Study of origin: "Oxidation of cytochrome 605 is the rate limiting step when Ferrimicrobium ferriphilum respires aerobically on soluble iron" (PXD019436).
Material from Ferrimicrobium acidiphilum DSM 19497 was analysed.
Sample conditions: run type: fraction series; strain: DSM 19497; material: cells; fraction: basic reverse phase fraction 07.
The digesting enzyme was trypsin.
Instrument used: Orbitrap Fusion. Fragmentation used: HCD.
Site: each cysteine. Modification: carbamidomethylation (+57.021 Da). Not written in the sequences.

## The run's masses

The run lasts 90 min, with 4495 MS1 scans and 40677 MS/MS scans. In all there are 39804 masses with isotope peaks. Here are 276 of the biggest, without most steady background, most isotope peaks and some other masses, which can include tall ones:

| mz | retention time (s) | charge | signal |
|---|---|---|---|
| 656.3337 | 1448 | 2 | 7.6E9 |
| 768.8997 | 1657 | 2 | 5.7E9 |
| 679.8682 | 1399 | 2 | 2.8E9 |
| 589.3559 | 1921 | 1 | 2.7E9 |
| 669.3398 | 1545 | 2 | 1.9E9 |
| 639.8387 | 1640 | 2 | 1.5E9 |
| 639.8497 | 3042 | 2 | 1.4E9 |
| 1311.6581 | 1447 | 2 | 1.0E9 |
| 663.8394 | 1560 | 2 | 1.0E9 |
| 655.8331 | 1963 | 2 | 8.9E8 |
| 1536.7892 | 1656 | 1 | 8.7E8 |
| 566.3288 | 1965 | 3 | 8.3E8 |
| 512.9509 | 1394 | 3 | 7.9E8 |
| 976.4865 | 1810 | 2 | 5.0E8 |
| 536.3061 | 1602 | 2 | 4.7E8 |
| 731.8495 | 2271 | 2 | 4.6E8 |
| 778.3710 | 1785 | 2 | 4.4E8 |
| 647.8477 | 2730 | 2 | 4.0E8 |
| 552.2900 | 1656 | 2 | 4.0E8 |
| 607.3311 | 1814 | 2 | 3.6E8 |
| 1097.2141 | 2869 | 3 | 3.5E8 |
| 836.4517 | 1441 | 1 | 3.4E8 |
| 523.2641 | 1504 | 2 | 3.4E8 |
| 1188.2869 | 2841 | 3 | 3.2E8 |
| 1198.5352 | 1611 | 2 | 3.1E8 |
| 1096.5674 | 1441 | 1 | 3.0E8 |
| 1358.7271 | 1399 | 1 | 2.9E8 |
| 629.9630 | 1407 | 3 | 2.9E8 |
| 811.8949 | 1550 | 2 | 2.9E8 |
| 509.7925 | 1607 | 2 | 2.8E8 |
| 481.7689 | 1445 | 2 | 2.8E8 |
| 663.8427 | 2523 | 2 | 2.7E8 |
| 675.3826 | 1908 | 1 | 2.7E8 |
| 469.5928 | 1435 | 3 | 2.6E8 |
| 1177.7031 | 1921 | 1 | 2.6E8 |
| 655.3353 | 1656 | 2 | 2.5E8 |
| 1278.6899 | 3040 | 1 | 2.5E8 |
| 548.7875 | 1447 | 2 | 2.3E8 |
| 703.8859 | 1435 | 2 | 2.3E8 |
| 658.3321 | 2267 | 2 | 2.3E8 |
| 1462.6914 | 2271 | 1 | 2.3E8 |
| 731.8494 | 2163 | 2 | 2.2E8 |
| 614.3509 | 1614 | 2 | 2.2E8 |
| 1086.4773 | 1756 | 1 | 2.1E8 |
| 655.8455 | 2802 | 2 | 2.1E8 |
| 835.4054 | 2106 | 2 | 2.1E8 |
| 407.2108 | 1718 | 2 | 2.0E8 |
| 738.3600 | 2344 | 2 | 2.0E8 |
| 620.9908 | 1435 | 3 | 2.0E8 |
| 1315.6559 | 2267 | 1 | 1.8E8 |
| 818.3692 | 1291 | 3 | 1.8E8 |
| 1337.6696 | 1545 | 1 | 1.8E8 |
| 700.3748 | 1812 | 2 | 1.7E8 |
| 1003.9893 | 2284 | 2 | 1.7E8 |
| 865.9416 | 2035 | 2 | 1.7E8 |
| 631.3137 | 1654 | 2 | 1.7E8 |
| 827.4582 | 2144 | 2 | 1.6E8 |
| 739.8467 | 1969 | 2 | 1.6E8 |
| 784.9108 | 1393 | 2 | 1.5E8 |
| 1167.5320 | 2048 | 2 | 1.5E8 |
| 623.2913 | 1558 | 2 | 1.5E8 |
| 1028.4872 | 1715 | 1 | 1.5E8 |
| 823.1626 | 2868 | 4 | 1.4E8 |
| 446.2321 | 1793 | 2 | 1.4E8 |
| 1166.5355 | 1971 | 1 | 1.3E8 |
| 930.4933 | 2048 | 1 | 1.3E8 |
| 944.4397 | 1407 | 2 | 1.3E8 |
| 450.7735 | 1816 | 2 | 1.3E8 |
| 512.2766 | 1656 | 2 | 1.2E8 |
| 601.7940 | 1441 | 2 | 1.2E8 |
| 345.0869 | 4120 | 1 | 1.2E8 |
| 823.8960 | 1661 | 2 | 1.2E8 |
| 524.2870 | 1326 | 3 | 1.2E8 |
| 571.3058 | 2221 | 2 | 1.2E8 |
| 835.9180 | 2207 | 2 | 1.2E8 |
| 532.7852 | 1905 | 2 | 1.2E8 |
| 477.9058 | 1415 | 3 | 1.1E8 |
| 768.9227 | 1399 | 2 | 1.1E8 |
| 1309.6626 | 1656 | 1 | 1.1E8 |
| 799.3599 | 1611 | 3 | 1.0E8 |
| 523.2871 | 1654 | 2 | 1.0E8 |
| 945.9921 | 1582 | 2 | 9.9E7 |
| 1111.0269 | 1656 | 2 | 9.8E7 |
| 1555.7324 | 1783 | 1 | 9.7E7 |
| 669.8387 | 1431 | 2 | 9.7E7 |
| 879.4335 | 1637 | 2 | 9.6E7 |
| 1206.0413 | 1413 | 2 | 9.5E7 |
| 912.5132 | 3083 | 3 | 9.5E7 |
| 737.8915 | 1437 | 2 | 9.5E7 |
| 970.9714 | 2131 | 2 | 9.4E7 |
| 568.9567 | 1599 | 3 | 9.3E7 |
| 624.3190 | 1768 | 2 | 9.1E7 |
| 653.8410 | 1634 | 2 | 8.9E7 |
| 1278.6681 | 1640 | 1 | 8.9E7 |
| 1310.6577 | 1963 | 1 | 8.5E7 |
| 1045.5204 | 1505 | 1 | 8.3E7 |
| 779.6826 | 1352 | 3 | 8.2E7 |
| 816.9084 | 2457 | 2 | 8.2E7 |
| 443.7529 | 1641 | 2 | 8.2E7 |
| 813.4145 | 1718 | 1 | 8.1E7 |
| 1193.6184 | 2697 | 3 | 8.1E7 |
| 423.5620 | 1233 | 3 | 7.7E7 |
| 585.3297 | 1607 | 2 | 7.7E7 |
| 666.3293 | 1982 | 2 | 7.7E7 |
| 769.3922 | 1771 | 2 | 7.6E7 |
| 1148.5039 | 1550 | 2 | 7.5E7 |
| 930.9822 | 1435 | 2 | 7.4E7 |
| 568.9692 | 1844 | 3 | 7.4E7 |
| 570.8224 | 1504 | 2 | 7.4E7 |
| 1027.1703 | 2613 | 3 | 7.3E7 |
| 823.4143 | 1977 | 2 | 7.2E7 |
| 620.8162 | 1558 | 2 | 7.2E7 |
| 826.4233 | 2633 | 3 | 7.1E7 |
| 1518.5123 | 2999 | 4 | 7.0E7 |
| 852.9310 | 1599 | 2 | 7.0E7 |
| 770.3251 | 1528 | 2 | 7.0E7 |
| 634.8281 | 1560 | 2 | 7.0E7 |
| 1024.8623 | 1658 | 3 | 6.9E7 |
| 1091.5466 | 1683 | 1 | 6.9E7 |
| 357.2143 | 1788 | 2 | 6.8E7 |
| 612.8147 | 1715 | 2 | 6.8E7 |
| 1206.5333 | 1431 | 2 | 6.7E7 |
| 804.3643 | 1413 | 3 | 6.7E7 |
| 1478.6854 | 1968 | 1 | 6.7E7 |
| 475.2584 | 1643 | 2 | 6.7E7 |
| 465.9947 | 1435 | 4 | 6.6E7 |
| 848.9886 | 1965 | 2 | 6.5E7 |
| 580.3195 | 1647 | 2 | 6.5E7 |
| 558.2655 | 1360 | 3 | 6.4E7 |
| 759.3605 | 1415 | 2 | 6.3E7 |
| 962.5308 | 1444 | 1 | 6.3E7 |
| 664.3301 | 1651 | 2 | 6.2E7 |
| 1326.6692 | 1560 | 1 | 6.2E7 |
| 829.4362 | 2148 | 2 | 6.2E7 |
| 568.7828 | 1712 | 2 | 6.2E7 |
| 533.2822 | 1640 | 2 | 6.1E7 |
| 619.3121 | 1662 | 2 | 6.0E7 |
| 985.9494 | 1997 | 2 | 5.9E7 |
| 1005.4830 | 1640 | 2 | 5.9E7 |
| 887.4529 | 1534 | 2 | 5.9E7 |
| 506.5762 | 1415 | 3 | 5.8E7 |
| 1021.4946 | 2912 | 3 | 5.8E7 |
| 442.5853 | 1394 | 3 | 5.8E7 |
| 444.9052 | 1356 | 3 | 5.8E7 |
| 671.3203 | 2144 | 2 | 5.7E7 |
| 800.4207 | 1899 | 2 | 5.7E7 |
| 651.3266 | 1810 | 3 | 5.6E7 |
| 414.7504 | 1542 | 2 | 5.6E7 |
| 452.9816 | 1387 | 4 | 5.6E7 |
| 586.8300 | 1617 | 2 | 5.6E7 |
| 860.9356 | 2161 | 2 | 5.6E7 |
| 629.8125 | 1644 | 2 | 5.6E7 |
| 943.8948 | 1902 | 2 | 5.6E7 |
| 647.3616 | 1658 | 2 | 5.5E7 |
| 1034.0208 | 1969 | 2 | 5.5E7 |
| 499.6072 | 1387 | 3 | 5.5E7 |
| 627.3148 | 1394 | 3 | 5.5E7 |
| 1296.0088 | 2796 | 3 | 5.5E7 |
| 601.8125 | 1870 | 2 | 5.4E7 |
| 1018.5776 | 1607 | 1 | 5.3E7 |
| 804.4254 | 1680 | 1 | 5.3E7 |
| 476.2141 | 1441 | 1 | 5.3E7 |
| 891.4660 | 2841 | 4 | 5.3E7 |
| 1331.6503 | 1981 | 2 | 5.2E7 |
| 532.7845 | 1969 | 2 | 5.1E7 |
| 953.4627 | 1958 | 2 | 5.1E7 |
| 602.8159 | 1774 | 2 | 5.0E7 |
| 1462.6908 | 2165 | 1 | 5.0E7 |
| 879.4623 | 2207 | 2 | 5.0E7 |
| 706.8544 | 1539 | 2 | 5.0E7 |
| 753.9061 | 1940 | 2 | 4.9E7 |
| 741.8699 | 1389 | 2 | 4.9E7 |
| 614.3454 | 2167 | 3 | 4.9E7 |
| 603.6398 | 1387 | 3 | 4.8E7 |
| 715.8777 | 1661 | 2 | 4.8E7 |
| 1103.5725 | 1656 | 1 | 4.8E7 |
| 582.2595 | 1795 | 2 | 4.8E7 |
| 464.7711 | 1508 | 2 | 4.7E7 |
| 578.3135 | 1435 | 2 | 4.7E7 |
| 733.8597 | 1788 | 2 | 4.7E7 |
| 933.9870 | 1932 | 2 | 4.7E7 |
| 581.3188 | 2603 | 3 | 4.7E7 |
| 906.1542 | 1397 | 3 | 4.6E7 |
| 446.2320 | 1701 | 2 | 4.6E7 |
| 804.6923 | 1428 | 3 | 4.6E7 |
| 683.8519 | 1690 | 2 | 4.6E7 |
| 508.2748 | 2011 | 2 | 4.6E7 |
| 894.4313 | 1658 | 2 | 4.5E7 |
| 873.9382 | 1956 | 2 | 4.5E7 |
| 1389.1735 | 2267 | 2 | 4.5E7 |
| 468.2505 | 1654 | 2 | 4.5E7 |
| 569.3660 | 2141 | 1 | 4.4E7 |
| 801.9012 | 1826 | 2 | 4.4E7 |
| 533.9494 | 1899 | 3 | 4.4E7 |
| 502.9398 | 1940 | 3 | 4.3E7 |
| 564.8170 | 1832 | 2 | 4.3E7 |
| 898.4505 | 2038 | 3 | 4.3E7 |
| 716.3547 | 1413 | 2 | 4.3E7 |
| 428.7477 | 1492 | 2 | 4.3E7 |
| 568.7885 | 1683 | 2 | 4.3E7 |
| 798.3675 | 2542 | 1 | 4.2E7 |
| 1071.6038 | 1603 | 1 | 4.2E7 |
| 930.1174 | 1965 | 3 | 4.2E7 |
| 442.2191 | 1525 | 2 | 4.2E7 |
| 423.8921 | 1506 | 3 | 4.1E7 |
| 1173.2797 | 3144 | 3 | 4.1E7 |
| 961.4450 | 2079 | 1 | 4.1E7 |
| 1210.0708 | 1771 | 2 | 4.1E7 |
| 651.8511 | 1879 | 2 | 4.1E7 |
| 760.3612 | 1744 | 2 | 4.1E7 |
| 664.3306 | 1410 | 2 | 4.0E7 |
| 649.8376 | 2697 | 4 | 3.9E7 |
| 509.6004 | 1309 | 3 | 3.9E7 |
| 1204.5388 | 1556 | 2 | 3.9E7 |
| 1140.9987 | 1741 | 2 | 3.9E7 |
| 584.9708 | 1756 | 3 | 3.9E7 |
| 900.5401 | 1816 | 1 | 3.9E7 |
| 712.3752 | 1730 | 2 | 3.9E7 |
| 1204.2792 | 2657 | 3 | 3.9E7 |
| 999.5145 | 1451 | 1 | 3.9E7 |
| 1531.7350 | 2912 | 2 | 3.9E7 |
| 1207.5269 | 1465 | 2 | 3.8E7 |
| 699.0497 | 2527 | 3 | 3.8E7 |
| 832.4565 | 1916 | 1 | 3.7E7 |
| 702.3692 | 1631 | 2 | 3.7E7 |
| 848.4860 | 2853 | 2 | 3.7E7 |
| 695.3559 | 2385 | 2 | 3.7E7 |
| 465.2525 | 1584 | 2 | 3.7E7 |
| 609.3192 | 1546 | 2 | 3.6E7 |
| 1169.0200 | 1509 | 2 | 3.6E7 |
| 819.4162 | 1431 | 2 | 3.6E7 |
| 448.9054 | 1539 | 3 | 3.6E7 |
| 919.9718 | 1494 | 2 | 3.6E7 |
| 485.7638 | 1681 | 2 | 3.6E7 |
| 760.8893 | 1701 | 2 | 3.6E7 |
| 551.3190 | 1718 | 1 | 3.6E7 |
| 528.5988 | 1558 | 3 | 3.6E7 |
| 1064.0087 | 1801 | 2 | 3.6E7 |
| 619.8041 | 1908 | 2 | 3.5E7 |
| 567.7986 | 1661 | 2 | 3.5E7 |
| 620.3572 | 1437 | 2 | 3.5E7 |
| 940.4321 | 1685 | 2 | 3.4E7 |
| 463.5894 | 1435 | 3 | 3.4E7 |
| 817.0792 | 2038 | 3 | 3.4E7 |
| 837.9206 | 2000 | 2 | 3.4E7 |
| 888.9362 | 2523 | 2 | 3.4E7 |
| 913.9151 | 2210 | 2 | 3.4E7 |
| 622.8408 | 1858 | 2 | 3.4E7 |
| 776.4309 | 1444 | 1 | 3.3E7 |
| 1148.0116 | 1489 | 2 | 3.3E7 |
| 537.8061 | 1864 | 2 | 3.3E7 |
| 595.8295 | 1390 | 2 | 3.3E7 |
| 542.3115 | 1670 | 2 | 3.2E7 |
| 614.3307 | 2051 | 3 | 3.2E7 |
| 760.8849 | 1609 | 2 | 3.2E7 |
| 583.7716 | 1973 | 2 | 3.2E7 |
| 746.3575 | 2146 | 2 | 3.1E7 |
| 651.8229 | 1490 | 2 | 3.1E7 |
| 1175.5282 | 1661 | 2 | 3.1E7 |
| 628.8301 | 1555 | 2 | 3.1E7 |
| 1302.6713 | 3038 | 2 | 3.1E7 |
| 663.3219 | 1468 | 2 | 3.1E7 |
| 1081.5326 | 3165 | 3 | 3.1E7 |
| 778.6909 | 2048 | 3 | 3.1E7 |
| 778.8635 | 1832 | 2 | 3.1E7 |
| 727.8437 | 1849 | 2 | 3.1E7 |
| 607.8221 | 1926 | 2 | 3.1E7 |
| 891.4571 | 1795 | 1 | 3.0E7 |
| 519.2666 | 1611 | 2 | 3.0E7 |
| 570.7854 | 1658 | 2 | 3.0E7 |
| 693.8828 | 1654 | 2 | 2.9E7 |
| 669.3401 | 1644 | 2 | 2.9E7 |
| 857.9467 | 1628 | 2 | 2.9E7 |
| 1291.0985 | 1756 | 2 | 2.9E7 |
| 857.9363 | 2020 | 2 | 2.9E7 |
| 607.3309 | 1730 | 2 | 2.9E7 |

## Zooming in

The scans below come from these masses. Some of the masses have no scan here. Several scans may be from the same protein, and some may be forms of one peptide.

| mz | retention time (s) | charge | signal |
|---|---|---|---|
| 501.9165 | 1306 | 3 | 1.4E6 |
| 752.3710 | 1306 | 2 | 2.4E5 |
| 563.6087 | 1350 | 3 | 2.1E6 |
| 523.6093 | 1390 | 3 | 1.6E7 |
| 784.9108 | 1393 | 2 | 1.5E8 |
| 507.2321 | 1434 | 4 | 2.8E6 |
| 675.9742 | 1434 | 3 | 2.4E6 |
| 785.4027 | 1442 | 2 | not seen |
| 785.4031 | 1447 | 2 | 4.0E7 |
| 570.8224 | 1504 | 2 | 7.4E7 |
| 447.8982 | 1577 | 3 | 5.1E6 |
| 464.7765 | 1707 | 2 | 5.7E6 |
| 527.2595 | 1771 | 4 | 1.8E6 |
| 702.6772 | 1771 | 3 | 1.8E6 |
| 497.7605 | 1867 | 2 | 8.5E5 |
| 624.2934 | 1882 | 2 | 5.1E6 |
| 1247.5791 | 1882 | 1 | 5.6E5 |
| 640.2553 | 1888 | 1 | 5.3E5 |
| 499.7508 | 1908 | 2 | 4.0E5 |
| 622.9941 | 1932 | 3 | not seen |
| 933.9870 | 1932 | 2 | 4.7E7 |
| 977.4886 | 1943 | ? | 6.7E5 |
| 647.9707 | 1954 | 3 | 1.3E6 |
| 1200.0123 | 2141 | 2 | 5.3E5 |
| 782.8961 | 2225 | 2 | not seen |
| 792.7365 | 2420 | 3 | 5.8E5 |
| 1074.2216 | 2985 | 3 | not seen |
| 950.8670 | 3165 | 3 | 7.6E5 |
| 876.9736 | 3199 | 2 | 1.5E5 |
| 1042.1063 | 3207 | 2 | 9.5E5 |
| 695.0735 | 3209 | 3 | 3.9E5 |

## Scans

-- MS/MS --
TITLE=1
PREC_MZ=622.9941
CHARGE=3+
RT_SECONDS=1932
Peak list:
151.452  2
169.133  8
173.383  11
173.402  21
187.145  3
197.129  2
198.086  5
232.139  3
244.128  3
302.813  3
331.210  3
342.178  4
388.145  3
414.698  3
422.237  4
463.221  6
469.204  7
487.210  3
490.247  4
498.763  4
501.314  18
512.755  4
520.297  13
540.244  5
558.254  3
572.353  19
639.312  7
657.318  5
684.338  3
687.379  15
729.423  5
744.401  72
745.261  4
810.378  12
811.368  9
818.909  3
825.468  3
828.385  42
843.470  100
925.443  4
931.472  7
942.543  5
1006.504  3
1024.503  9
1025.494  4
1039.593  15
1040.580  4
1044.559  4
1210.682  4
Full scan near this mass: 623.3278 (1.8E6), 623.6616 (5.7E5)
Explained peaks: 843.470: y9, 744.401: y8, 828.385: b10, 572.353: y6, 501.314: y5, 1039.593: y11, 687.379: y7, 520.297: y11^2, 810.378: b10-H2O, 811.368: b10-NH3, 1024.503: b12, 169.133: internal PV-CO, 639.312: b8-H2O, 469.204: b6-H2O, 540.244: b7-H2O, 942.543: y10, 198.086: b3-H2O, 657.318: b8, 925.443: b11, 422.237: y9^2, 342.178: internal AVGN, 1006.504: b12-H2O, 558.254: b7, 487.210: b6, 331.210: y3, 388.145: b5, 825.468: y9-H2O, 232.139: y2, 197.129: internal PV
Top candidate: GSAN[Deamidated]GVAVGNPVVGDAGLVGR [0.95]
Source protein: Cell shape-determining protein MreC (mreC, A0A0D8FXX3)

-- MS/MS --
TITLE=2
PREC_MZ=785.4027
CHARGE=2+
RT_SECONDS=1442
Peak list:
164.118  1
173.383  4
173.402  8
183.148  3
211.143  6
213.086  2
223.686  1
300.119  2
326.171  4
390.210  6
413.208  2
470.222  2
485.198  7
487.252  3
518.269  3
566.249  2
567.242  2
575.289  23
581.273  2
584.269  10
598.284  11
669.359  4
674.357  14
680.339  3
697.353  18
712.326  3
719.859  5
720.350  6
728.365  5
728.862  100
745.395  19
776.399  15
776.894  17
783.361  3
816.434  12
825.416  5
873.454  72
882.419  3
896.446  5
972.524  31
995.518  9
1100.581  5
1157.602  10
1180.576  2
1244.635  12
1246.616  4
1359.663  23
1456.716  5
Explained peaks: 728.862: y16^2, 873.454: y10, 972.524: y11, 1359.663: y15, 575.289: y6, 745.395: y8, 697.353: b7, 776.894: p-NH3^2, 776.399: p-H2O^2, 674.357: y7, 816.434: y9, 1244.635: y14, 598.284: b6, 584.269: internal PN[Deamidated]SGQV, 1157.602: y13, 995.518: b11, 485.198: internal PN[Deamidated]SGQ, 720.350: y16-NH3^2, 390.210: y4, 211.143: b2, 896.446: b10, 1100.581: y12, 825.416: b9, 719.859: y16-H2O^2, 1456.716: y16, 728.365: y8-NH3, 326.171: b3, 669.359: a7, 183.148: a2, 680.339: y15^2, 518.269: y5, 300.119: internal PN[Deamidated]S, 413.208: b4, 213.086: internal PN[Deamidated], 470.222: b5
Top candidate: IPN[Deamidated]SGQVGAAVGQGTGR [0.99]
Source protein: Cell shape-determining protein MreC (mreC, A0A0D8FXX3)

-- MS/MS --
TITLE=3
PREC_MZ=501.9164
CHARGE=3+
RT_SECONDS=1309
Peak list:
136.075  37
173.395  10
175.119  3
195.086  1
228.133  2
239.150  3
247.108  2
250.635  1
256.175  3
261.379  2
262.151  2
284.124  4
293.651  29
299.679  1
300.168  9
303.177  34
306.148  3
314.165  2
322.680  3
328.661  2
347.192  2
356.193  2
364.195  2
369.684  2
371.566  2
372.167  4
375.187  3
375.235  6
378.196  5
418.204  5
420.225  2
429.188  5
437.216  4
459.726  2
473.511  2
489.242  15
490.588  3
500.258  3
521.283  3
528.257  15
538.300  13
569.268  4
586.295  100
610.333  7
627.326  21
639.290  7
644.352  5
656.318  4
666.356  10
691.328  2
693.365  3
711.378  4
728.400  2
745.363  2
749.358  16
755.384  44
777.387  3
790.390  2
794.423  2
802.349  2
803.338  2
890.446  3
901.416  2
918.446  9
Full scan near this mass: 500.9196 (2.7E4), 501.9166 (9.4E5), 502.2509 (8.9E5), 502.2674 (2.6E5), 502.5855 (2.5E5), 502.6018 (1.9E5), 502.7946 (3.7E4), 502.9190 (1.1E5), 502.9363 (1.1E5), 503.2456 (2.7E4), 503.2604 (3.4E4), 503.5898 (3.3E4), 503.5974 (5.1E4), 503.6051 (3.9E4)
Explained peaks: 586.295: y5, 755.384: b7, 136.075: Y immonium, 303.177: y2, 293.651: y5^2, 627.326: b6, 749.358: y6, 528.257: b5, 489.242: y4, 918.446: b8, 429.188: b4, 418.204: y3, 378.196: b7^2, 284.124: internal PAD, 372.167: b3, 569.268: y5-NH3, 890.446: a8, 500.258: a5, 175.119: y1, 375.187: y6^2, 901.416: b8-NH3, 314.165: b6^2, 228.133: internal VQ, 459.726: b8^2, 369.684: b7-NH3^2, 195.086: internal HG
Top candidate: AYHGVVQYPADQR [0.99]
Source protein: Cell shape-determining protein MreC (mreC, A0A0D8FXX3)

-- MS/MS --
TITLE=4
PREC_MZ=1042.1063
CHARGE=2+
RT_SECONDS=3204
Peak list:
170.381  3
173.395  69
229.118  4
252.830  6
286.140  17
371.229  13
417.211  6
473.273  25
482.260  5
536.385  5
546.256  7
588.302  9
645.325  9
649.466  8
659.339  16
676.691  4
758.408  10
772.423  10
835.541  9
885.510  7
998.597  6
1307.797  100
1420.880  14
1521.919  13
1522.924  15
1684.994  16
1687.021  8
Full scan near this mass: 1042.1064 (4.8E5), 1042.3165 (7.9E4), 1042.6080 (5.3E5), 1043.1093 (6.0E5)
Explained peaks: 1307.797: y13, 473.273: y5, 286.140: b3, 1684.994: y16, 659.339: y7, 1522.924: y15+i, 1420.880: y14, 1521.919: y15, 772.423: y8, 758.408: b7-H2O, 588.302: y6, 645.325: b6-H2O, 649.466: internal PVILLL, 885.510: y9, 998.597: y10, 536.385: internal PVILL, 229.118: b2
Top candidate: VEGIYTLPVILLLADPTAGK [0.99]
Source protein: Heptaprenyl diphosphate synthase component 2 (hepT, A0A0D8FXI8)

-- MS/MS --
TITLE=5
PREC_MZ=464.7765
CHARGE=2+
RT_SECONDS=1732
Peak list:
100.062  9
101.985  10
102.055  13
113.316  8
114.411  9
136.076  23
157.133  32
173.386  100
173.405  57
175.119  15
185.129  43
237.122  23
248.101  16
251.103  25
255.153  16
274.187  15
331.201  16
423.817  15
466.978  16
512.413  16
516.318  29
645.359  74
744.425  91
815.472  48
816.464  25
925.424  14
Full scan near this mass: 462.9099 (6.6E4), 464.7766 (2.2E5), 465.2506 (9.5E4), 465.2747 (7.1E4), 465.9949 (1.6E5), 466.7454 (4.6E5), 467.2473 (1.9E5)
Explained peaks: 744.425: y6, 645.359: y5, 815.472: y7, 185.129: b2, 157.133: a2, 516.318: y4, 175.119: y1, 274.187: y2, 102.055: E immonium
Top candidate: LAVEEIVR [0.99]
Source protein: Inner membrane metabolite transport protein YdjE (ydjE, A0A0D8FVL2)

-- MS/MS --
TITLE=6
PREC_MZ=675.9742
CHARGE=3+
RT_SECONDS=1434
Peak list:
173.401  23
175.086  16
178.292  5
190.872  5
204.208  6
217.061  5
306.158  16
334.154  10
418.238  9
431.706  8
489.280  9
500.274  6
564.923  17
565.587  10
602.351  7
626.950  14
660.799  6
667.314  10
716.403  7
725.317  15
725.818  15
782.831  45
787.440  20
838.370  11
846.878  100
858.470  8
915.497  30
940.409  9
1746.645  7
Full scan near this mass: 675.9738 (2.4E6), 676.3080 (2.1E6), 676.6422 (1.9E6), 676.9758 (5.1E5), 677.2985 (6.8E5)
Explained peaks: 846.878: y13^2, 782.831: y12^2, 564.923: y13^3, 306.158: a2, 725.317: y11^2, 725.818: y11^2+i, 626.950: y14^3, 838.370: y13-NH3^2, 334.154: b2, 431.706: y6^2, 500.274: y3-NH3, 660.799: y10^2
Top candidate: FWKDENTQDESEWRR [0.90]
Source protein: Crotonyl-CoA reductase (ccr, A0A0D8FTF6)

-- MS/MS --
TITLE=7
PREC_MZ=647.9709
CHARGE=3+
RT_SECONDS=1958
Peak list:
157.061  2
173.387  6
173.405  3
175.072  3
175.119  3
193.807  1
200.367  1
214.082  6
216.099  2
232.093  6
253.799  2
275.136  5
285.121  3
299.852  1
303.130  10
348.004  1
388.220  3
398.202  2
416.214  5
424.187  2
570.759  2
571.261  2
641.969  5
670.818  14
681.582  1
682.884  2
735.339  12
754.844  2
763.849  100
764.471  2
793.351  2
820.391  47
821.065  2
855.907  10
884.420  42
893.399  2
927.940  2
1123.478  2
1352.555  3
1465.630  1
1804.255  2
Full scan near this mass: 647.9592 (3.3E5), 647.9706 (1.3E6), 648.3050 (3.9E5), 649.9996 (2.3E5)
Explained peaks: 763.849: y13^2, 820.391: y14^2, 884.420: y16^2, 670.818: y11^2, 735.339: y12^2, 855.907: y15^2, 303.130: b4, 214.082: b3-H2O, 232.093: b3, 641.969: p-H2O^3, 416.214: b5, 275.136: a4, 175.072: b2, 175.119: y1, 285.121: b4-H2O, 388.220: a5, 927.940: y17^2, 216.099: internal SGA, 1123.478: y9-NH3, 754.844: y13-H2O^2, 571.261: y9^2+i, 570.759: y9^2, 398.202: b5-H2O, 157.061: b2-H2O
Top candidate: SSGALGESLAAMEQ[Deamidated]YRDR [0.85]
Source protein: Heptaprenyl diphosphate synthase component 2 (hepT, A0A0D8FXI8)

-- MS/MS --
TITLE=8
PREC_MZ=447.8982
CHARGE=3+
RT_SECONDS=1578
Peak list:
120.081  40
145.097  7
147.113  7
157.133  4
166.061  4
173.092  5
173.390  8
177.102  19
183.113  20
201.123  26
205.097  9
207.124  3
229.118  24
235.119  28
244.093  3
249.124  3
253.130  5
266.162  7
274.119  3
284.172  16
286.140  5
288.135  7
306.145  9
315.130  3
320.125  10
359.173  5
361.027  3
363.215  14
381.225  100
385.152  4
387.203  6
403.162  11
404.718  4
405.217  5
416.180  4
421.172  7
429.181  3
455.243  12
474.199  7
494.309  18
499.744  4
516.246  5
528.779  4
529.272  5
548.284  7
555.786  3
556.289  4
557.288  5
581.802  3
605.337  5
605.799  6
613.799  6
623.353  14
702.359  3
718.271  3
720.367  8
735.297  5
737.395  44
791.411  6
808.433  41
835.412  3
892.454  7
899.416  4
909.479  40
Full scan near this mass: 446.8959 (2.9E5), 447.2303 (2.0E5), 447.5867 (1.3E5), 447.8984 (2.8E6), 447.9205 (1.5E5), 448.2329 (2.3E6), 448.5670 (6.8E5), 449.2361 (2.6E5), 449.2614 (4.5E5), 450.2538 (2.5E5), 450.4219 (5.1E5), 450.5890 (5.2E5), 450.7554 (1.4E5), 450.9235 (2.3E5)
Explained peaks: 381.225: y3, 737.395: y6, 808.433: y7, 120.081: F immonium, 909.479: y8, 235.119: internal PH, 201.123: a2, 229.118: b2, 177.102: internal GF-CO, 494.309: y4, 284.172: y2, 363.215: y3-H2O, 623.353: y5, 455.243: y8^2, 320.125: internal DGF, 306.145: internal GFT, 205.097: internal GF, 720.367: y6-NH3, 548.284: y10-H2O^2, 288.135: internal GFT-H2O, 421.172: internal DGFT, 266.162: y2-H2O, 145.097: internal TA-CO, 892.454: y8-NH3, 147.113: y1, 605.799: y11-H2O^2, 791.411: y7-NH3, 173.092: internal TA, 605.337: y5-H2O, 557.288: y10^2, 286.140: b3, 516.246: b5-H2O, 416.180: internal TANE, 528.779: y9^2, 404.718: y7^2, 207.124: internal PH-CO, 249.124: internal FT, 244.093: internal NE, 315.130: internal ANE
Top candidate: LDGFTANEIPHK [0.99]
Source protein: Cysteine desulfurase (sufS, A0A0D8FY97)

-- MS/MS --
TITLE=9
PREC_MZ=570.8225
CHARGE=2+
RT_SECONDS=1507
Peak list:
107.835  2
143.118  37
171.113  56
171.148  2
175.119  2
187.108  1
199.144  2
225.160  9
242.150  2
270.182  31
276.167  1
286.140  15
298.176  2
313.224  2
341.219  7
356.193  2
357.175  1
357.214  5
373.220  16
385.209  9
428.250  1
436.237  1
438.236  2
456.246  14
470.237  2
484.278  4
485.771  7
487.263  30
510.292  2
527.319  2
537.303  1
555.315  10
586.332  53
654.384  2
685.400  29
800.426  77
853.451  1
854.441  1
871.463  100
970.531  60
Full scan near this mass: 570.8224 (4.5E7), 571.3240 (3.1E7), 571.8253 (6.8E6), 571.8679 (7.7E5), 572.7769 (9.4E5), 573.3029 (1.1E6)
Explained peaks: 871.463: y8, 800.426: y7, 970.531: y9, 171.113: b2, 586.332: y5, 143.118: a2, 270.182: b3, 487.263: y4, 685.400: y6, 373.220: y3, 286.140: internal VAD, 456.246: b5, 555.315: b6, 385.209: internal VVAD, 485.771: y9^2, 341.219: b4, 438.236: b5-H2O, 654.384: b7, 175.119: y1, 313.224: a4, 356.193: y3-NH3, 199.144: internal VV, 527.319: a6, 470.237: y4-NH3, 171.148: internal VV-CO, 436.237: y8^2, 537.303: b6-H2O, 428.250: a5, 854.441: y8-NH3, 853.451: y8-H2O, 276.167: y2
Top candidate: AVVADVVNPTR [0.99]
Source protein: Cell shape-determining protein MreC (mreC, A0A0D8FXX3)

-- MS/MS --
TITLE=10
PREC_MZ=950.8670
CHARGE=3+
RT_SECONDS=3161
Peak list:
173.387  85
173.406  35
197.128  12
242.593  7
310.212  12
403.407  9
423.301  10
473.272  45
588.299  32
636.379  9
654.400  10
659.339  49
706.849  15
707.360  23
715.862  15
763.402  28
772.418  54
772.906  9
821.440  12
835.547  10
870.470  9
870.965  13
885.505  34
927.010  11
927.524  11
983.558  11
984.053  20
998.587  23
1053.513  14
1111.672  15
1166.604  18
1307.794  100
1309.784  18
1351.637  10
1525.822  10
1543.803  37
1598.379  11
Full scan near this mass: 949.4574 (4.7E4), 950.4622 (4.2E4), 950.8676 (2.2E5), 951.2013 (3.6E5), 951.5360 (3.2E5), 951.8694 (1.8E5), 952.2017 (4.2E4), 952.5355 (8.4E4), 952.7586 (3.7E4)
Relative to scan 4, the neutral mass is about 767.38 Da heavier. The peaks in common include that scan's y5, y6, y7, y8, y9, y10 and y13. Shifted by that mass: that scan's b3 to 1053.513 (b10 here).
Explained peaks: 1307.794: y13, 772.418: y8, 659.339: y7, 473.272: y5, 1543.803: b14, 885.505: y9, 588.299: y6, 763.402: b14-H2O^2, 998.587: y10, 984.053: y19-NH3^2, 1166.604: b11, 1111.672: y11, 715.862: b13^2, 1053.513: b10, 870.965: b16^2+i, 197.128: internal PV, 310.212: internal LPV, 927.010: b17^2, 983.558: b18^2, 654.400: y13^2, 870.470: b16^2
Top candidate: KEPGQDLVEGIYTLPVILLLADPTAGK [0.90]
Source protein: Heptaprenyl diphosphate synthase component 2 (hepT, A0A0D8FXI8)

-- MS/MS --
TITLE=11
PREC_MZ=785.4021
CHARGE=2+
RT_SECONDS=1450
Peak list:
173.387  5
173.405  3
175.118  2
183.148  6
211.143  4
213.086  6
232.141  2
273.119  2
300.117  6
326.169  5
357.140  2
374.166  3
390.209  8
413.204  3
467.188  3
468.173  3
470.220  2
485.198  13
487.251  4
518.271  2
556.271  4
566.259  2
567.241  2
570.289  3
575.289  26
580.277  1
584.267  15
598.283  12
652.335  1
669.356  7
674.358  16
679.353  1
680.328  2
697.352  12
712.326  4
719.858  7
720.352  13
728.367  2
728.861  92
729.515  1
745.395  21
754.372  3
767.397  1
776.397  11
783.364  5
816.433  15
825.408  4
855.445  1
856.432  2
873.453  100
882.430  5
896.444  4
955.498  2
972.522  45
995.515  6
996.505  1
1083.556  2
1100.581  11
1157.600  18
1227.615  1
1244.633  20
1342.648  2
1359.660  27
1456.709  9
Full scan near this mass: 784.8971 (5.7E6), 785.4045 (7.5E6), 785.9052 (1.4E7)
The same precursor as scan 2 and at about the same time. The peaks in common include scan 2's y11, y12, y13, y14, y15, y15^2, y16 and y16^2.
Explained peaks: 873.453: y10, 728.861: y16^2, 972.522: y11, 1359.660: y15, 575.289: y6, 745.395: y8, 1244.633: y14, 1157.600: y13, 674.358: y7, 816.433: y9, 584.267: internal PN[Deamidated]SGQV, 720.352: y16-NH3^2, 485.198: internal PN[Deamidated]SGQ, 697.352: b7, 598.283: b6, 1100.581: y12, 776.397: p-H2O^2, 1456.709: y16, 390.209: y4, 719.858: y16-H2O^2, 669.356: a7, 183.148: a2, 300.117: internal PN[Deamidated]S, 213.086: internal PN[Deamidated], 995.515: b11, 326.169: b3, 211.143: b2, 896.444: b10, 825.408: b9, 570.289: a6, 413.204: b4, 754.372: b8, 728.367: y8-NH3, 518.271: y5, 856.432: y10-NH3, 1083.556: y12-NH3, 470.220: b5, 175.118: y1, 680.328: y15^2, 955.498: y11-NH3, 273.119: internal SGQ, 357.140: internal PN[Deamidated]SG, 232.141: y2, 580.277: b6-H2O, 1227.615: y14-NH3, 855.445: y10-H2O
Top candidate: IPN[Deamidated]SGQVGAAVGQGTGR [0.99]
Source protein: Cell shape-determining protein MreC (mreC, A0A0D8FXX3)

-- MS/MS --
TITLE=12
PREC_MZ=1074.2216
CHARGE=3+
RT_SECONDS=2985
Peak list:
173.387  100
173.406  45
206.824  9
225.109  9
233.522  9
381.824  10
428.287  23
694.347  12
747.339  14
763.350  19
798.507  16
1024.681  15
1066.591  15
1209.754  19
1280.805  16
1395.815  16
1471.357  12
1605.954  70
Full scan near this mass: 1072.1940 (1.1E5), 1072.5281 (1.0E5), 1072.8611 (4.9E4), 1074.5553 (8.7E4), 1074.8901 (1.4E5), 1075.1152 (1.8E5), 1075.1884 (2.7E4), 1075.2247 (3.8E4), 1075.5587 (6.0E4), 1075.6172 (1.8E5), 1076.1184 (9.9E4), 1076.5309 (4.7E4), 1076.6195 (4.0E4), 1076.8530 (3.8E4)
Explained peaks: none
Top candidate: unidentified

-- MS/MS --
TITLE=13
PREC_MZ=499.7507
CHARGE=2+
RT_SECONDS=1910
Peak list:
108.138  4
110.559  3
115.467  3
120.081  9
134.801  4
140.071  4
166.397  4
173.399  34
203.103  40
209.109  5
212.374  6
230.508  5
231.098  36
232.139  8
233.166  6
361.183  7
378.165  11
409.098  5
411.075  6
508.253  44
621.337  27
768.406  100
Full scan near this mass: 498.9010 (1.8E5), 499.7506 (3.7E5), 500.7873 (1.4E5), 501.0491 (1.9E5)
Explained peaks: 768.406: y6, 508.253: y4, 203.103: a2, 231.098: b2, 621.337: y5, 378.165: b3, 120.081: F immonium, 232.139: y2, 361.183: y3
Top candidate: TEFLFEGR [0.99]
Source protein: Phosphoenolpyruvate-protein phosphotransferase (ptsI, A0A0D8FQ28)

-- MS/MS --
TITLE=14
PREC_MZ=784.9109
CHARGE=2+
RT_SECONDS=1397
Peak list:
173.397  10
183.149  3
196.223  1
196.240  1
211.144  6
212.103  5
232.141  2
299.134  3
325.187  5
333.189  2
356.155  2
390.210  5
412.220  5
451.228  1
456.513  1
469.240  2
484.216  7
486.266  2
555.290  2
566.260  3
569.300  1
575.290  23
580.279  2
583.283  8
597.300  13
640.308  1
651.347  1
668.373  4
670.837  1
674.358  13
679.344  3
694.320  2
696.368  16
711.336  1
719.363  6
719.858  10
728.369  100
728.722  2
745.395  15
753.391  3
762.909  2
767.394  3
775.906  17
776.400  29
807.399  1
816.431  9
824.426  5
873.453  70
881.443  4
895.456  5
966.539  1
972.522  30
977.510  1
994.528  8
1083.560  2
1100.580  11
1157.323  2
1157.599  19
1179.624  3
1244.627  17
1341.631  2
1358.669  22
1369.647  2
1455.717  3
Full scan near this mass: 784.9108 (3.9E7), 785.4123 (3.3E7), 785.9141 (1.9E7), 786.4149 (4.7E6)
Against scan 11, the neutral mass is about 0.98 Da lighter. Recurring here: scan 11's y7, y8, y9, y10, y11, y12, y13 and y14. Shifted by that mass: that scan's b3 to 325.187, b4 to 412.220, b5 to 469.240, b6 to 597.300, b7 to 696.368.
Explained peaks: 728.369: y16^2, 873.453: y10, 972.522: y11, 776.400: p-NH3^2, 575.290: y6, 1358.669: y15, 1157.599: y13, 1244.627: y14, 775.906: p-H2O^2, 696.368: b7, 745.395: y8, 674.358: y7, 597.300: b6, 1100.580: y12, 719.858: y16-NH3^2, 816.431: y9, 583.283: internal PNSGQV, 994.528: b11, 484.216: internal PNSGQ, 719.363: y16-H2O^2, 211.144: b2, 824.426: b9, 325.187: b3, 895.456: b10, 390.210: y4, 412.220: b4, 212.103: internal PN, 668.373: a7, 183.149: a2, 1455.717: y16, 299.134: internal PNS, 679.344: b7-NH3, 753.391: b8, 469.240: b5, 356.155: internal PNSG, 1083.560: y12-NH3, 232.141: y2, 333.189: y3, 966.539: a11, 670.837: y15-H2O^2, 977.510: b11-NH3, 807.399: b9-NH3, 569.300: a6, 451.228: b5-H2O
Top candidate: IPNSGQVGAAVGQGTGR [0.99]
Source protein: Cell shape-determining protein MreC (mreC, A0A0D8FXX3)

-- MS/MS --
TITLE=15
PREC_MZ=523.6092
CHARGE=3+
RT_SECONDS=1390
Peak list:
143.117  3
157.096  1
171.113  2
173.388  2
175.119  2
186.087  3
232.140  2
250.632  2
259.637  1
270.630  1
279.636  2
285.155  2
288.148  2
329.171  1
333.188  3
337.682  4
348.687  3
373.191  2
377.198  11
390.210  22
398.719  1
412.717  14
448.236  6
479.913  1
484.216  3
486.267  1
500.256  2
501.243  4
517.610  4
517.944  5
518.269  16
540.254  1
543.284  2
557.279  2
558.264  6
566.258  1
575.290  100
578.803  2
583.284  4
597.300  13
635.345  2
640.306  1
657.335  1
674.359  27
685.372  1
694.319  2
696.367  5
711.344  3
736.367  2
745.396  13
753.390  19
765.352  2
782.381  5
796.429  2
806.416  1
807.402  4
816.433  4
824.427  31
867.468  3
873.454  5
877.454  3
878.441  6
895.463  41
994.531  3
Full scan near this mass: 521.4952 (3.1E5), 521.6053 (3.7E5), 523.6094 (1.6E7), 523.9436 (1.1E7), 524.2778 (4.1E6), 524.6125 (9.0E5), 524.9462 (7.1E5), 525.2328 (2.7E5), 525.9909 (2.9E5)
Same neutral mass as scan 14, in a different charge state and at about the same time. Shared peaks include scan 14's y2, y3, y4, y6, y7, y8, y9 and y10.
Explained peaks: 575.290: y6, 895.463: b10, 824.427: b9, 674.359: y7, 390.210: y4, 753.390: b8, 518.269: y5, 597.300: b6, 745.396: y8, 878.441: b10-NH3, 558.264: y6-NH3, 873.454: y10, 696.367: b7, 517.944: p-H2O^3+i, 816.433: y9, 337.682: y7^2, 807.402: b9-NH3, 517.610: p-H2O^3, 501.243: y5-NH3, 583.284: internal PNSGQV, 994.531: b11, 484.216: internal PNSGQ, 143.117: internal AV-CO, 877.454: b10-H2O, 867.468: a10, 333.188: y3, 186.087: internal GQ, 250.632: y5-H2O^2, 796.429: a9, 736.367: b8-NH3, 279.636: y6-NH3^2, 232.140: y2, 285.155: internal GQV, 171.113: internal AV, 557.279: y6-H2O, 175.119: y1, 288.148: y6^2, 500.256: y5-H2O, 657.335: y7-NH3, 259.637: y5^2, 806.416: b9-H2O, 157.096: internal VG, 329.171: y7-NH3^2
Top candidate: IPNSGQVGAAVGQGTGR [0.98]
Source protein: Cell shape-determining protein MreC (mreC, A0A0D8FXX3)

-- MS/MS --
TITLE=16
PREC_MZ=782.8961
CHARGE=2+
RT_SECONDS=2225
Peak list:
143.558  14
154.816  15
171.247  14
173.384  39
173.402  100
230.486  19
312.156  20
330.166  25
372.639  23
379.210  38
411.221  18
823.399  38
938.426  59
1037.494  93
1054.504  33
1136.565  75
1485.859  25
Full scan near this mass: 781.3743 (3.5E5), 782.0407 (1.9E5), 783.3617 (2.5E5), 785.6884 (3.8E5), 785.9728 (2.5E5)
Explained peaks: 1037.494: y9, 1136.565: y10, 938.426: y8, 379.210: y3, 823.399: y7, 330.166: b3, 312.156: b3-H2O, 411.221: b4-H2O
Top candidate: LDTVVVDIESN[Deamidated]GFR [0.90]
Source protein: Magnesium-chelatase 38 kDa subunit (bchI2, A0A0D8FRT8)

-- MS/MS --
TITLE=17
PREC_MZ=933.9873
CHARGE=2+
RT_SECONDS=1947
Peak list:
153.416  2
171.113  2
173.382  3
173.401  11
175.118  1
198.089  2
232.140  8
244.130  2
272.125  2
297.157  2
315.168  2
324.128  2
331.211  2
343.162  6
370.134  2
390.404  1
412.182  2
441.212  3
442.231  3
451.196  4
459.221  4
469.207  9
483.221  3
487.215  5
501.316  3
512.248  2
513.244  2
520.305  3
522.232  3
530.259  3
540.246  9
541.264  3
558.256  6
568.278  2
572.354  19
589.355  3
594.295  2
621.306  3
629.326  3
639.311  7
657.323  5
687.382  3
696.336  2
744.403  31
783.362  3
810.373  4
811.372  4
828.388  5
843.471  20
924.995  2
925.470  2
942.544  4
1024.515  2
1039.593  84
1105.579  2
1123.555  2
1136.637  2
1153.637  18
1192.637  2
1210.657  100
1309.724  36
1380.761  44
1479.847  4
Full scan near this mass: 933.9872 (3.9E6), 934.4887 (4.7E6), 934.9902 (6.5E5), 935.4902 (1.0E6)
The same neutral mass as scan 1, at another charge and at about the same time. Recurring here: that scan's y5, y6, y7, y8, y9, y10, y11 and y11^2.
Explained peaks: 1210.657: y13, 1039.593: y11, 1380.761: y15, 1309.724: y14, 744.403: y8, 843.471: y9, 572.354: y6, 1153.637: y12, 540.246: b7-H2O, 469.207: b6-H2O, 232.140: y2, 639.311: b8-H2O, 343.162: internal AN[Deamidated]GV, 558.256: b7, 487.215: b6, 657.323: b8, 828.388: b10, 942.544: y10, 811.372: b10-NH3, 459.221: a6, 810.373: b10-H2O, 1479.847: y16, 687.382: y7, 530.259: a7, 501.316: y5, 629.326: a8, 520.305: y11^2, 696.336: b9-H2O, 331.211: y3, 370.134: b5-H2O, 171.113: internal VA, 925.470: p-NH3^2, 1192.637: y13-H2O, 924.995: p-H2O^2, 1105.579: b13-H2O, 272.125: internal N[Deamidated]GV, 1024.515: b12, 198.089: b3-H2O, 175.118: y1
Top candidate: GSAN[Deamidated]GVAVGNPVVGDAGLVGR [0.98]
Source protein: Cell shape-determining protein MreC (mreC, A0A0D8FXX3)

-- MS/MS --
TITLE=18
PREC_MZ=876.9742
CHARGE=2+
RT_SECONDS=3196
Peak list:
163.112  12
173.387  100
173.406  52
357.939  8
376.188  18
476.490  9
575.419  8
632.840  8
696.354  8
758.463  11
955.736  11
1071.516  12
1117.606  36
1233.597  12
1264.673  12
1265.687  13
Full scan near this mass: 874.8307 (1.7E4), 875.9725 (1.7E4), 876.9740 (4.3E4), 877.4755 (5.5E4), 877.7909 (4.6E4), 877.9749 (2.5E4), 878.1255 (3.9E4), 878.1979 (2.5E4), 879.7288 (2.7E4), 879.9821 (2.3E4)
Explained peaks: 1117.606: y9, 376.188: b3, 1265.687: y10+i, 1264.673: y10, 758.463: y6, 632.840: y10^2
Top candidate: IFDIFPFDPILM[Oxidation]IR [0.90]
Source protein: Bacterial membrane protein YfhO (FEAC_09650, A0A0D8FVE5)

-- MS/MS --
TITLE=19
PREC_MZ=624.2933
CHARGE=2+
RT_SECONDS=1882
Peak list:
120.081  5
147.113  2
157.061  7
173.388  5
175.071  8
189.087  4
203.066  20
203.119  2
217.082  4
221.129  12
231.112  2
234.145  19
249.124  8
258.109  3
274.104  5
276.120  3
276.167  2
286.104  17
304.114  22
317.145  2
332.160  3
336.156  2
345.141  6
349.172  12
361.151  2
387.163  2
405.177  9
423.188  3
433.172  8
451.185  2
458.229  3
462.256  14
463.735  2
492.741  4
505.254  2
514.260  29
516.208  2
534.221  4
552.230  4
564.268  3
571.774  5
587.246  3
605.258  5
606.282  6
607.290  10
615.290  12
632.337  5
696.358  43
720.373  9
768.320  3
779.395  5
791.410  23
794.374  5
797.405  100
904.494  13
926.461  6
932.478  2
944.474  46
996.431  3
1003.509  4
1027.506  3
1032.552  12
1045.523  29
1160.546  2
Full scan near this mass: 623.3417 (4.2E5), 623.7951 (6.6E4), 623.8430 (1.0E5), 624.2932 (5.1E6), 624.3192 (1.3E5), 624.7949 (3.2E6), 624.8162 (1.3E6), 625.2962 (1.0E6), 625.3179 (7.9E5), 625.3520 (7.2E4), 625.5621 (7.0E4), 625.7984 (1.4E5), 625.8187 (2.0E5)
Explained peaks: 797.405: y7, 944.474: y8, 696.358: y6, 1045.523: y9, 514.260: y9-H2O^2, 304.114: b3, 203.066: b2, 234.145: y2, 286.104: b3-H2O, 462.256: y4, 349.172: y3, 615.290: p-H2O^2, 221.129: internal TF-CO, 175.071: a2, 433.172: b4-H2O, 249.124: internal TF, 926.461: y8-H2O, 779.395: y7-H2O, 571.774: y10-H2O^2, 120.081: F immonium, 605.258: b6-H2O, 534.221: b5-H2O, 217.082: internal DT, 189.087: internal DT-CO, 552.230: b5, 1027.506: y9-H2O, 768.320: b7-H2O, 996.431: b9-H2O, 276.120: a3, 423.188: a4, 451.185: b4, 147.113: y1, 1160.546: y10, 463.735: y8-H2O^2, 336.156: internal TAY, 231.112: internal TF-H2O
Top candidate: SDTFTAYLN[Deamidated]SK [0.99]
Source protein: Lipoprotein (FEAC_11280, A0A0D8FV87)

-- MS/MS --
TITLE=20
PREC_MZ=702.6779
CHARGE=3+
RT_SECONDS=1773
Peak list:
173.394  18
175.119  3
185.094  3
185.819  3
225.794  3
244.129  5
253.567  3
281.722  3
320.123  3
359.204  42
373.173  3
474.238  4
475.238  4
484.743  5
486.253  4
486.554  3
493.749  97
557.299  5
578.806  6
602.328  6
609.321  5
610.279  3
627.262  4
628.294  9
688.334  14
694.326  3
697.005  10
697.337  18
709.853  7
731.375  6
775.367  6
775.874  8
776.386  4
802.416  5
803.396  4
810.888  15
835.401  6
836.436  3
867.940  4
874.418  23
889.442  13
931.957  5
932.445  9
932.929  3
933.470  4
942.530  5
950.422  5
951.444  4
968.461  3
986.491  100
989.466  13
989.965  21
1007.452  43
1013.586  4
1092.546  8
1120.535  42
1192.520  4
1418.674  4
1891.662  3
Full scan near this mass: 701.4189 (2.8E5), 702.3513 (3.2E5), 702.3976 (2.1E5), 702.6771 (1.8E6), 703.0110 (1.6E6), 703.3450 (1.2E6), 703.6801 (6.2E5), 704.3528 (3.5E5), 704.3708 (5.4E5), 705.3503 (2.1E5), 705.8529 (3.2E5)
Explained peaks: 986.491: y9, 493.749: y9^2, 1007.452: b9, 1120.535: b10, 359.204: y3, 874.418: b16^2, 989.965: y18^2+i, 697.337: p-NH3^3+i, 810.888: y15^2, 688.334: b6, 889.442: y8, 989.466: y18^2, 697.005: p-NH3^3, 628.294: internal PSAEKD, 775.874: y14^2+i, 1092.546: a10, 709.853: y13^2, 835.401: b7, 731.375: y6, 775.367: y14^2, 602.328: y5, 578.806: y11^2, 244.129: b2, 484.743: y9-H2O^2, 931.957: y17^2, 557.299: b5, 950.422: b8, 802.416: y7, 1418.674: y13, 486.253: b4, 474.238: y4, 320.123: internal FDG, 373.173: b3, 175.119: y1, 185.094: internal PS
Top candidate: KDEIAMFDGIPSAEKDPSR [0.99]
Source protein: Crotonyl-CoA reductase (ccr, A0A0D8FTF6)

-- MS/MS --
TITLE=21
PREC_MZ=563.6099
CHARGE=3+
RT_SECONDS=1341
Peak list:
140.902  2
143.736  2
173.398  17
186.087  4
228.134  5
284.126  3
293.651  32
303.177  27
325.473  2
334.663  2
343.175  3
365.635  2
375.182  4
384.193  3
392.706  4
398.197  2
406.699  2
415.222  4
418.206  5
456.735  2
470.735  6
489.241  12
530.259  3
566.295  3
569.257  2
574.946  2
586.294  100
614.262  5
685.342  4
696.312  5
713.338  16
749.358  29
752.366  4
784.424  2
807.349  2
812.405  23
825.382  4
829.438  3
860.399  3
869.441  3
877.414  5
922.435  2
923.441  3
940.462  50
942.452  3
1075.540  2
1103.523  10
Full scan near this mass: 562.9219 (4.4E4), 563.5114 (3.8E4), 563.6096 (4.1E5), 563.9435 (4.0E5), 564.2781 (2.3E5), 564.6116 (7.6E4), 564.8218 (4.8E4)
Relative to scan 3, the neutral mass is about 185.08 Da heavier. Shared peaks include that scan's y2, y3, y4, y5, y5^2, y6 and y6^2. Moved by the same mass, divided by the ion's charge: scan 3's b4 to 614.262 (b6 here), b5 to 713.338 (b7 here), b6 to 812.405 (b8 here), b7 to 940.462 (b9 here), b7^2 to 470.735 (b9^2 here).
Explained peaks: 586.294: y5, 940.462: b9, 293.651: y5^2, 749.358: y6, 303.177: y2, 812.405: b8, 713.338: b7, 489.241: y4, 1103.523: b10, 470.735: b9^2, 418.206: y3, 877.414: y7, 228.134: internal VQ, 614.262: b6, 696.312: b7-NH3, 375.182: y6^2, 752.366: y13^2, 186.087: b2, 685.342: a7, 284.126: internal PAD, 923.441: b9-NH3, 398.197: b8-NH3^2
Top candidate: ANAYHGVVQYPADQR [0.99]
Source protein: Cell shape-determining protein MreC (mreC, A0A0D8FXX3)

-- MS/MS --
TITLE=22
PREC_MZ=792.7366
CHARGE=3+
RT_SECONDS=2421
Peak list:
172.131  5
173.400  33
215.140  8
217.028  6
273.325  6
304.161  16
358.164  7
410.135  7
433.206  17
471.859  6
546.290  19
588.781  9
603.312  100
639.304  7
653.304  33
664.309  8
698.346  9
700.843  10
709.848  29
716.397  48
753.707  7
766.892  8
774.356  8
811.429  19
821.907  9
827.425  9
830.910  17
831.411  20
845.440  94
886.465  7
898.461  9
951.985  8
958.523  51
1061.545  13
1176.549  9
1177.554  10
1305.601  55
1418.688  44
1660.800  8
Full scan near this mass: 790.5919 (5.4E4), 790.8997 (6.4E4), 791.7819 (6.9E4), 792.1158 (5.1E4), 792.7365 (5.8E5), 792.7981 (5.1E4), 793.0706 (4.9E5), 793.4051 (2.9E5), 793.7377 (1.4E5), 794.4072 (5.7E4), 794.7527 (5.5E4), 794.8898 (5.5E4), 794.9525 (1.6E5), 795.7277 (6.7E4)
Explained peaks: 603.312: y5, 845.440: y7, 1305.601: b11, 958.523: y8, 716.397: y6, 1418.688: b12, 653.304: b11^2, 709.848: b12^2, 831.411: y14-NH3^2, 546.290: y4, 811.429: b7, 433.206: y3, 830.910: b14^2, 304.161: y2, 700.843: b12-H2O^2, 1177.554: b10+i, 827.425: y7-H2O, 698.346: b6, 898.461: b8, 821.907: b14-H2O^2, 588.781: b10^2, 1176.549: b10, 1660.800: b14, 358.164: internal DEL
Top candidate: VDRPTELSYDELIELGLEER [0.99]
Source protein: Sulfoxide reductase catalytic subunit YedY (yedY2, A0A0D8FVU4)

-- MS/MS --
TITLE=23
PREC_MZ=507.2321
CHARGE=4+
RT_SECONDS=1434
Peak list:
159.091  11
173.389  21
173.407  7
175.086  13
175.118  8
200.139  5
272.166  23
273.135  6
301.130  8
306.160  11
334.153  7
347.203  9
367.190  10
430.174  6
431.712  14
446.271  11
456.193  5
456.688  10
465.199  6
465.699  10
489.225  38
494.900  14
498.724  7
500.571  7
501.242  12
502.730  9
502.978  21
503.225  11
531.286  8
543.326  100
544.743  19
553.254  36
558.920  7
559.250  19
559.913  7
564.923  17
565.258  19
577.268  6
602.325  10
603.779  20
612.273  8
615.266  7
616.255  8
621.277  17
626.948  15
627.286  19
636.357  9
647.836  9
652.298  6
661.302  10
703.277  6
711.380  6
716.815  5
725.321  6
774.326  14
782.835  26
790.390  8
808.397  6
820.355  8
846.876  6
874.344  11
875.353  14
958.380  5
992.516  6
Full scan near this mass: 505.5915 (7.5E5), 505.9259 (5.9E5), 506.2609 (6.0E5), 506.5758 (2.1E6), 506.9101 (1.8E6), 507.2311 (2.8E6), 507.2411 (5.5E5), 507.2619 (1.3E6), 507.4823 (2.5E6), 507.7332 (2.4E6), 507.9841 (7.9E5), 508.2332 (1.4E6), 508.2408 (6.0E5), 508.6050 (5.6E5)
Same neutral mass as scan 6, in a different charge state and at about the same time. Recurring here: scan 6's b2, y6^2, y11^2, y12^2, y13^2, y13^3 and y14^3.
Explained peaks: 489.225: y7^2, 553.254: y8^2, 782.835: y12^2, 502.978: p-NH3^4, 603.779: y9^2, 559.250: internal WKDE, 565.258: y13^3+i, 544.743: y8-NH3^2, 627.286: y14^3+i, 564.923: y13^3, 626.948: y14^3, 774.326: y12-NH3^2, 431.712: y6^2, 306.160: a2, 503.225: p-NH3^4+i, 159.091: W immonium, 367.190: y5^2, 502.730: p-H2O^4, 175.118: y1, 820.355: b6, 334.153: b2, 846.876: y13^2, 725.321: y11^2, 716.815: y11-NH3^2
Top candidate: FWKDENTQDESEWRR [0.99]
Source protein: Crotonyl-CoA reductase (ccr, A0A0D8FTF6)
Likely also present: HYEWSNGTPVTAR (3+), giving 301.130: b2, 347.203: y3, 430.174: b3, 446.271: y4, 543.326: y5, 874.344: b7

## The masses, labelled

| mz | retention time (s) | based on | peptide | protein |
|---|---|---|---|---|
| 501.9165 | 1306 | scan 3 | AYHGVVQYPADQR | mreC |
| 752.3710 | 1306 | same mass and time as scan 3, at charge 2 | AYHGVVQYPADQR | mreC |
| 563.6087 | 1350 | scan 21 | ANAYHGVVQYPADQR | mreC |
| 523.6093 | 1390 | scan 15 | IPNSGQVGAAVGQGTGR | mreC |
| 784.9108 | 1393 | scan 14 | IPNSGQVGAAVGQGTGR | mreC |
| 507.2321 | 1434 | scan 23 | FWKDENTQDESEWRR | ccr |
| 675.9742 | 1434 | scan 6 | FWKDENTQDESEWRR | ccr |
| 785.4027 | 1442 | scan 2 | IPN[Deamidated]SGQVGAAVGQGTGR | mreC |
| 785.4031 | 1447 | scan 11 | IPN[Deamidated]SGQVGAAVGQGTGR | mreC |
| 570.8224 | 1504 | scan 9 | AVVADVVNPTR | mreC |
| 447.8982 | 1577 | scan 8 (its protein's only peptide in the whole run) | LDGFTANEIPHK | sufS (rests on one peptide) |
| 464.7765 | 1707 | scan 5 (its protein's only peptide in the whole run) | LAVEEIVR | ydjE (rests on one peptide) |
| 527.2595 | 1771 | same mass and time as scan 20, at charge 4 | KDEIAMFDGIPSAEKDPSR | ccr |
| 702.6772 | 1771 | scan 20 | KDEIAMFDGIPSAEKDPSR | ccr |
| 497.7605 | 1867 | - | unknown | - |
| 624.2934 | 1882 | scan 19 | SDTFTAYLN[Deamidated]SK | Lipoprotein (A0A0D8FV87) |
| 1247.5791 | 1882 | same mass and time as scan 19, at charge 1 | SDTFTAYLN[Deamidated]SK | Lipoprotein (A0A0D8FV87) |
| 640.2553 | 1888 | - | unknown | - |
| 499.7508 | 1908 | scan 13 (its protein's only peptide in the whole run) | TEFLFEGR | ptsI (rests on one peptide) |
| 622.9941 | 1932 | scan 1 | GSAN[Deamidated]GVAVGNPVVGDAGLVGR | mreC |
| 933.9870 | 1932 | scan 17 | GSAN[Deamidated]GVAVGNPVVGDAGLVGR | mreC |
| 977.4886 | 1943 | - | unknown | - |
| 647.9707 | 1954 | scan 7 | SSGALGESLAAMEQ[Deamidated]YRDR | hepT |
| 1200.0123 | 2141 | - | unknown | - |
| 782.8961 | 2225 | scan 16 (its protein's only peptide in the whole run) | LDTVVVDIESN[Deamidated]GFR | bchI2 (rests on one peptide) |
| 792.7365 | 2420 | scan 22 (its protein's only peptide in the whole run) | VDRPTELSYDELIELGLEER | yedY2 (rests on one peptide) |
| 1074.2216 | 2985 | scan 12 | unknown | - |
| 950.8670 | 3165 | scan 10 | KEPGQDLVEGIYTLPVILLLADPTAGK | hepT |
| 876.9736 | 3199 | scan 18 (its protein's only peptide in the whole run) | IFDIFPFDPILM[Oxidation]IR | Bacterial membrane protein YfhO (A0A0D8FVE5) (rests on one peptide) |
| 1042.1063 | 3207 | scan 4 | VEGIYTLPVILLLADPTAGK | hepT |
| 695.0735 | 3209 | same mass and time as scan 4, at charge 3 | VEGIYTLPVILLLADPTAGK | hepT |

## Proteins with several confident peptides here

- Scans 1, 2, 3, 9, 11, 14, 15, 17 and 21: 5 peptides of Cell shape-determining protein MreC (mreC, A0A0D8FXX3). These scans cover residues 39-49, 60-74, 139-159 and 184-200 of its 277 residues.
- Scans 4, 7 and 10: 3 peptides of Heptaprenyl diphosphate synthase component 2 (hepT, A0A0D8FXI8). These scans cover residues 223-249 and 273-290 of its 332 residues.
- Scans 6, 20 and 23: 2 peptides of Crotonyl-CoA reductase (ccr, A0A0D8FTF6). These scans cover residues 34-52 and 284-298 of its 454 residues.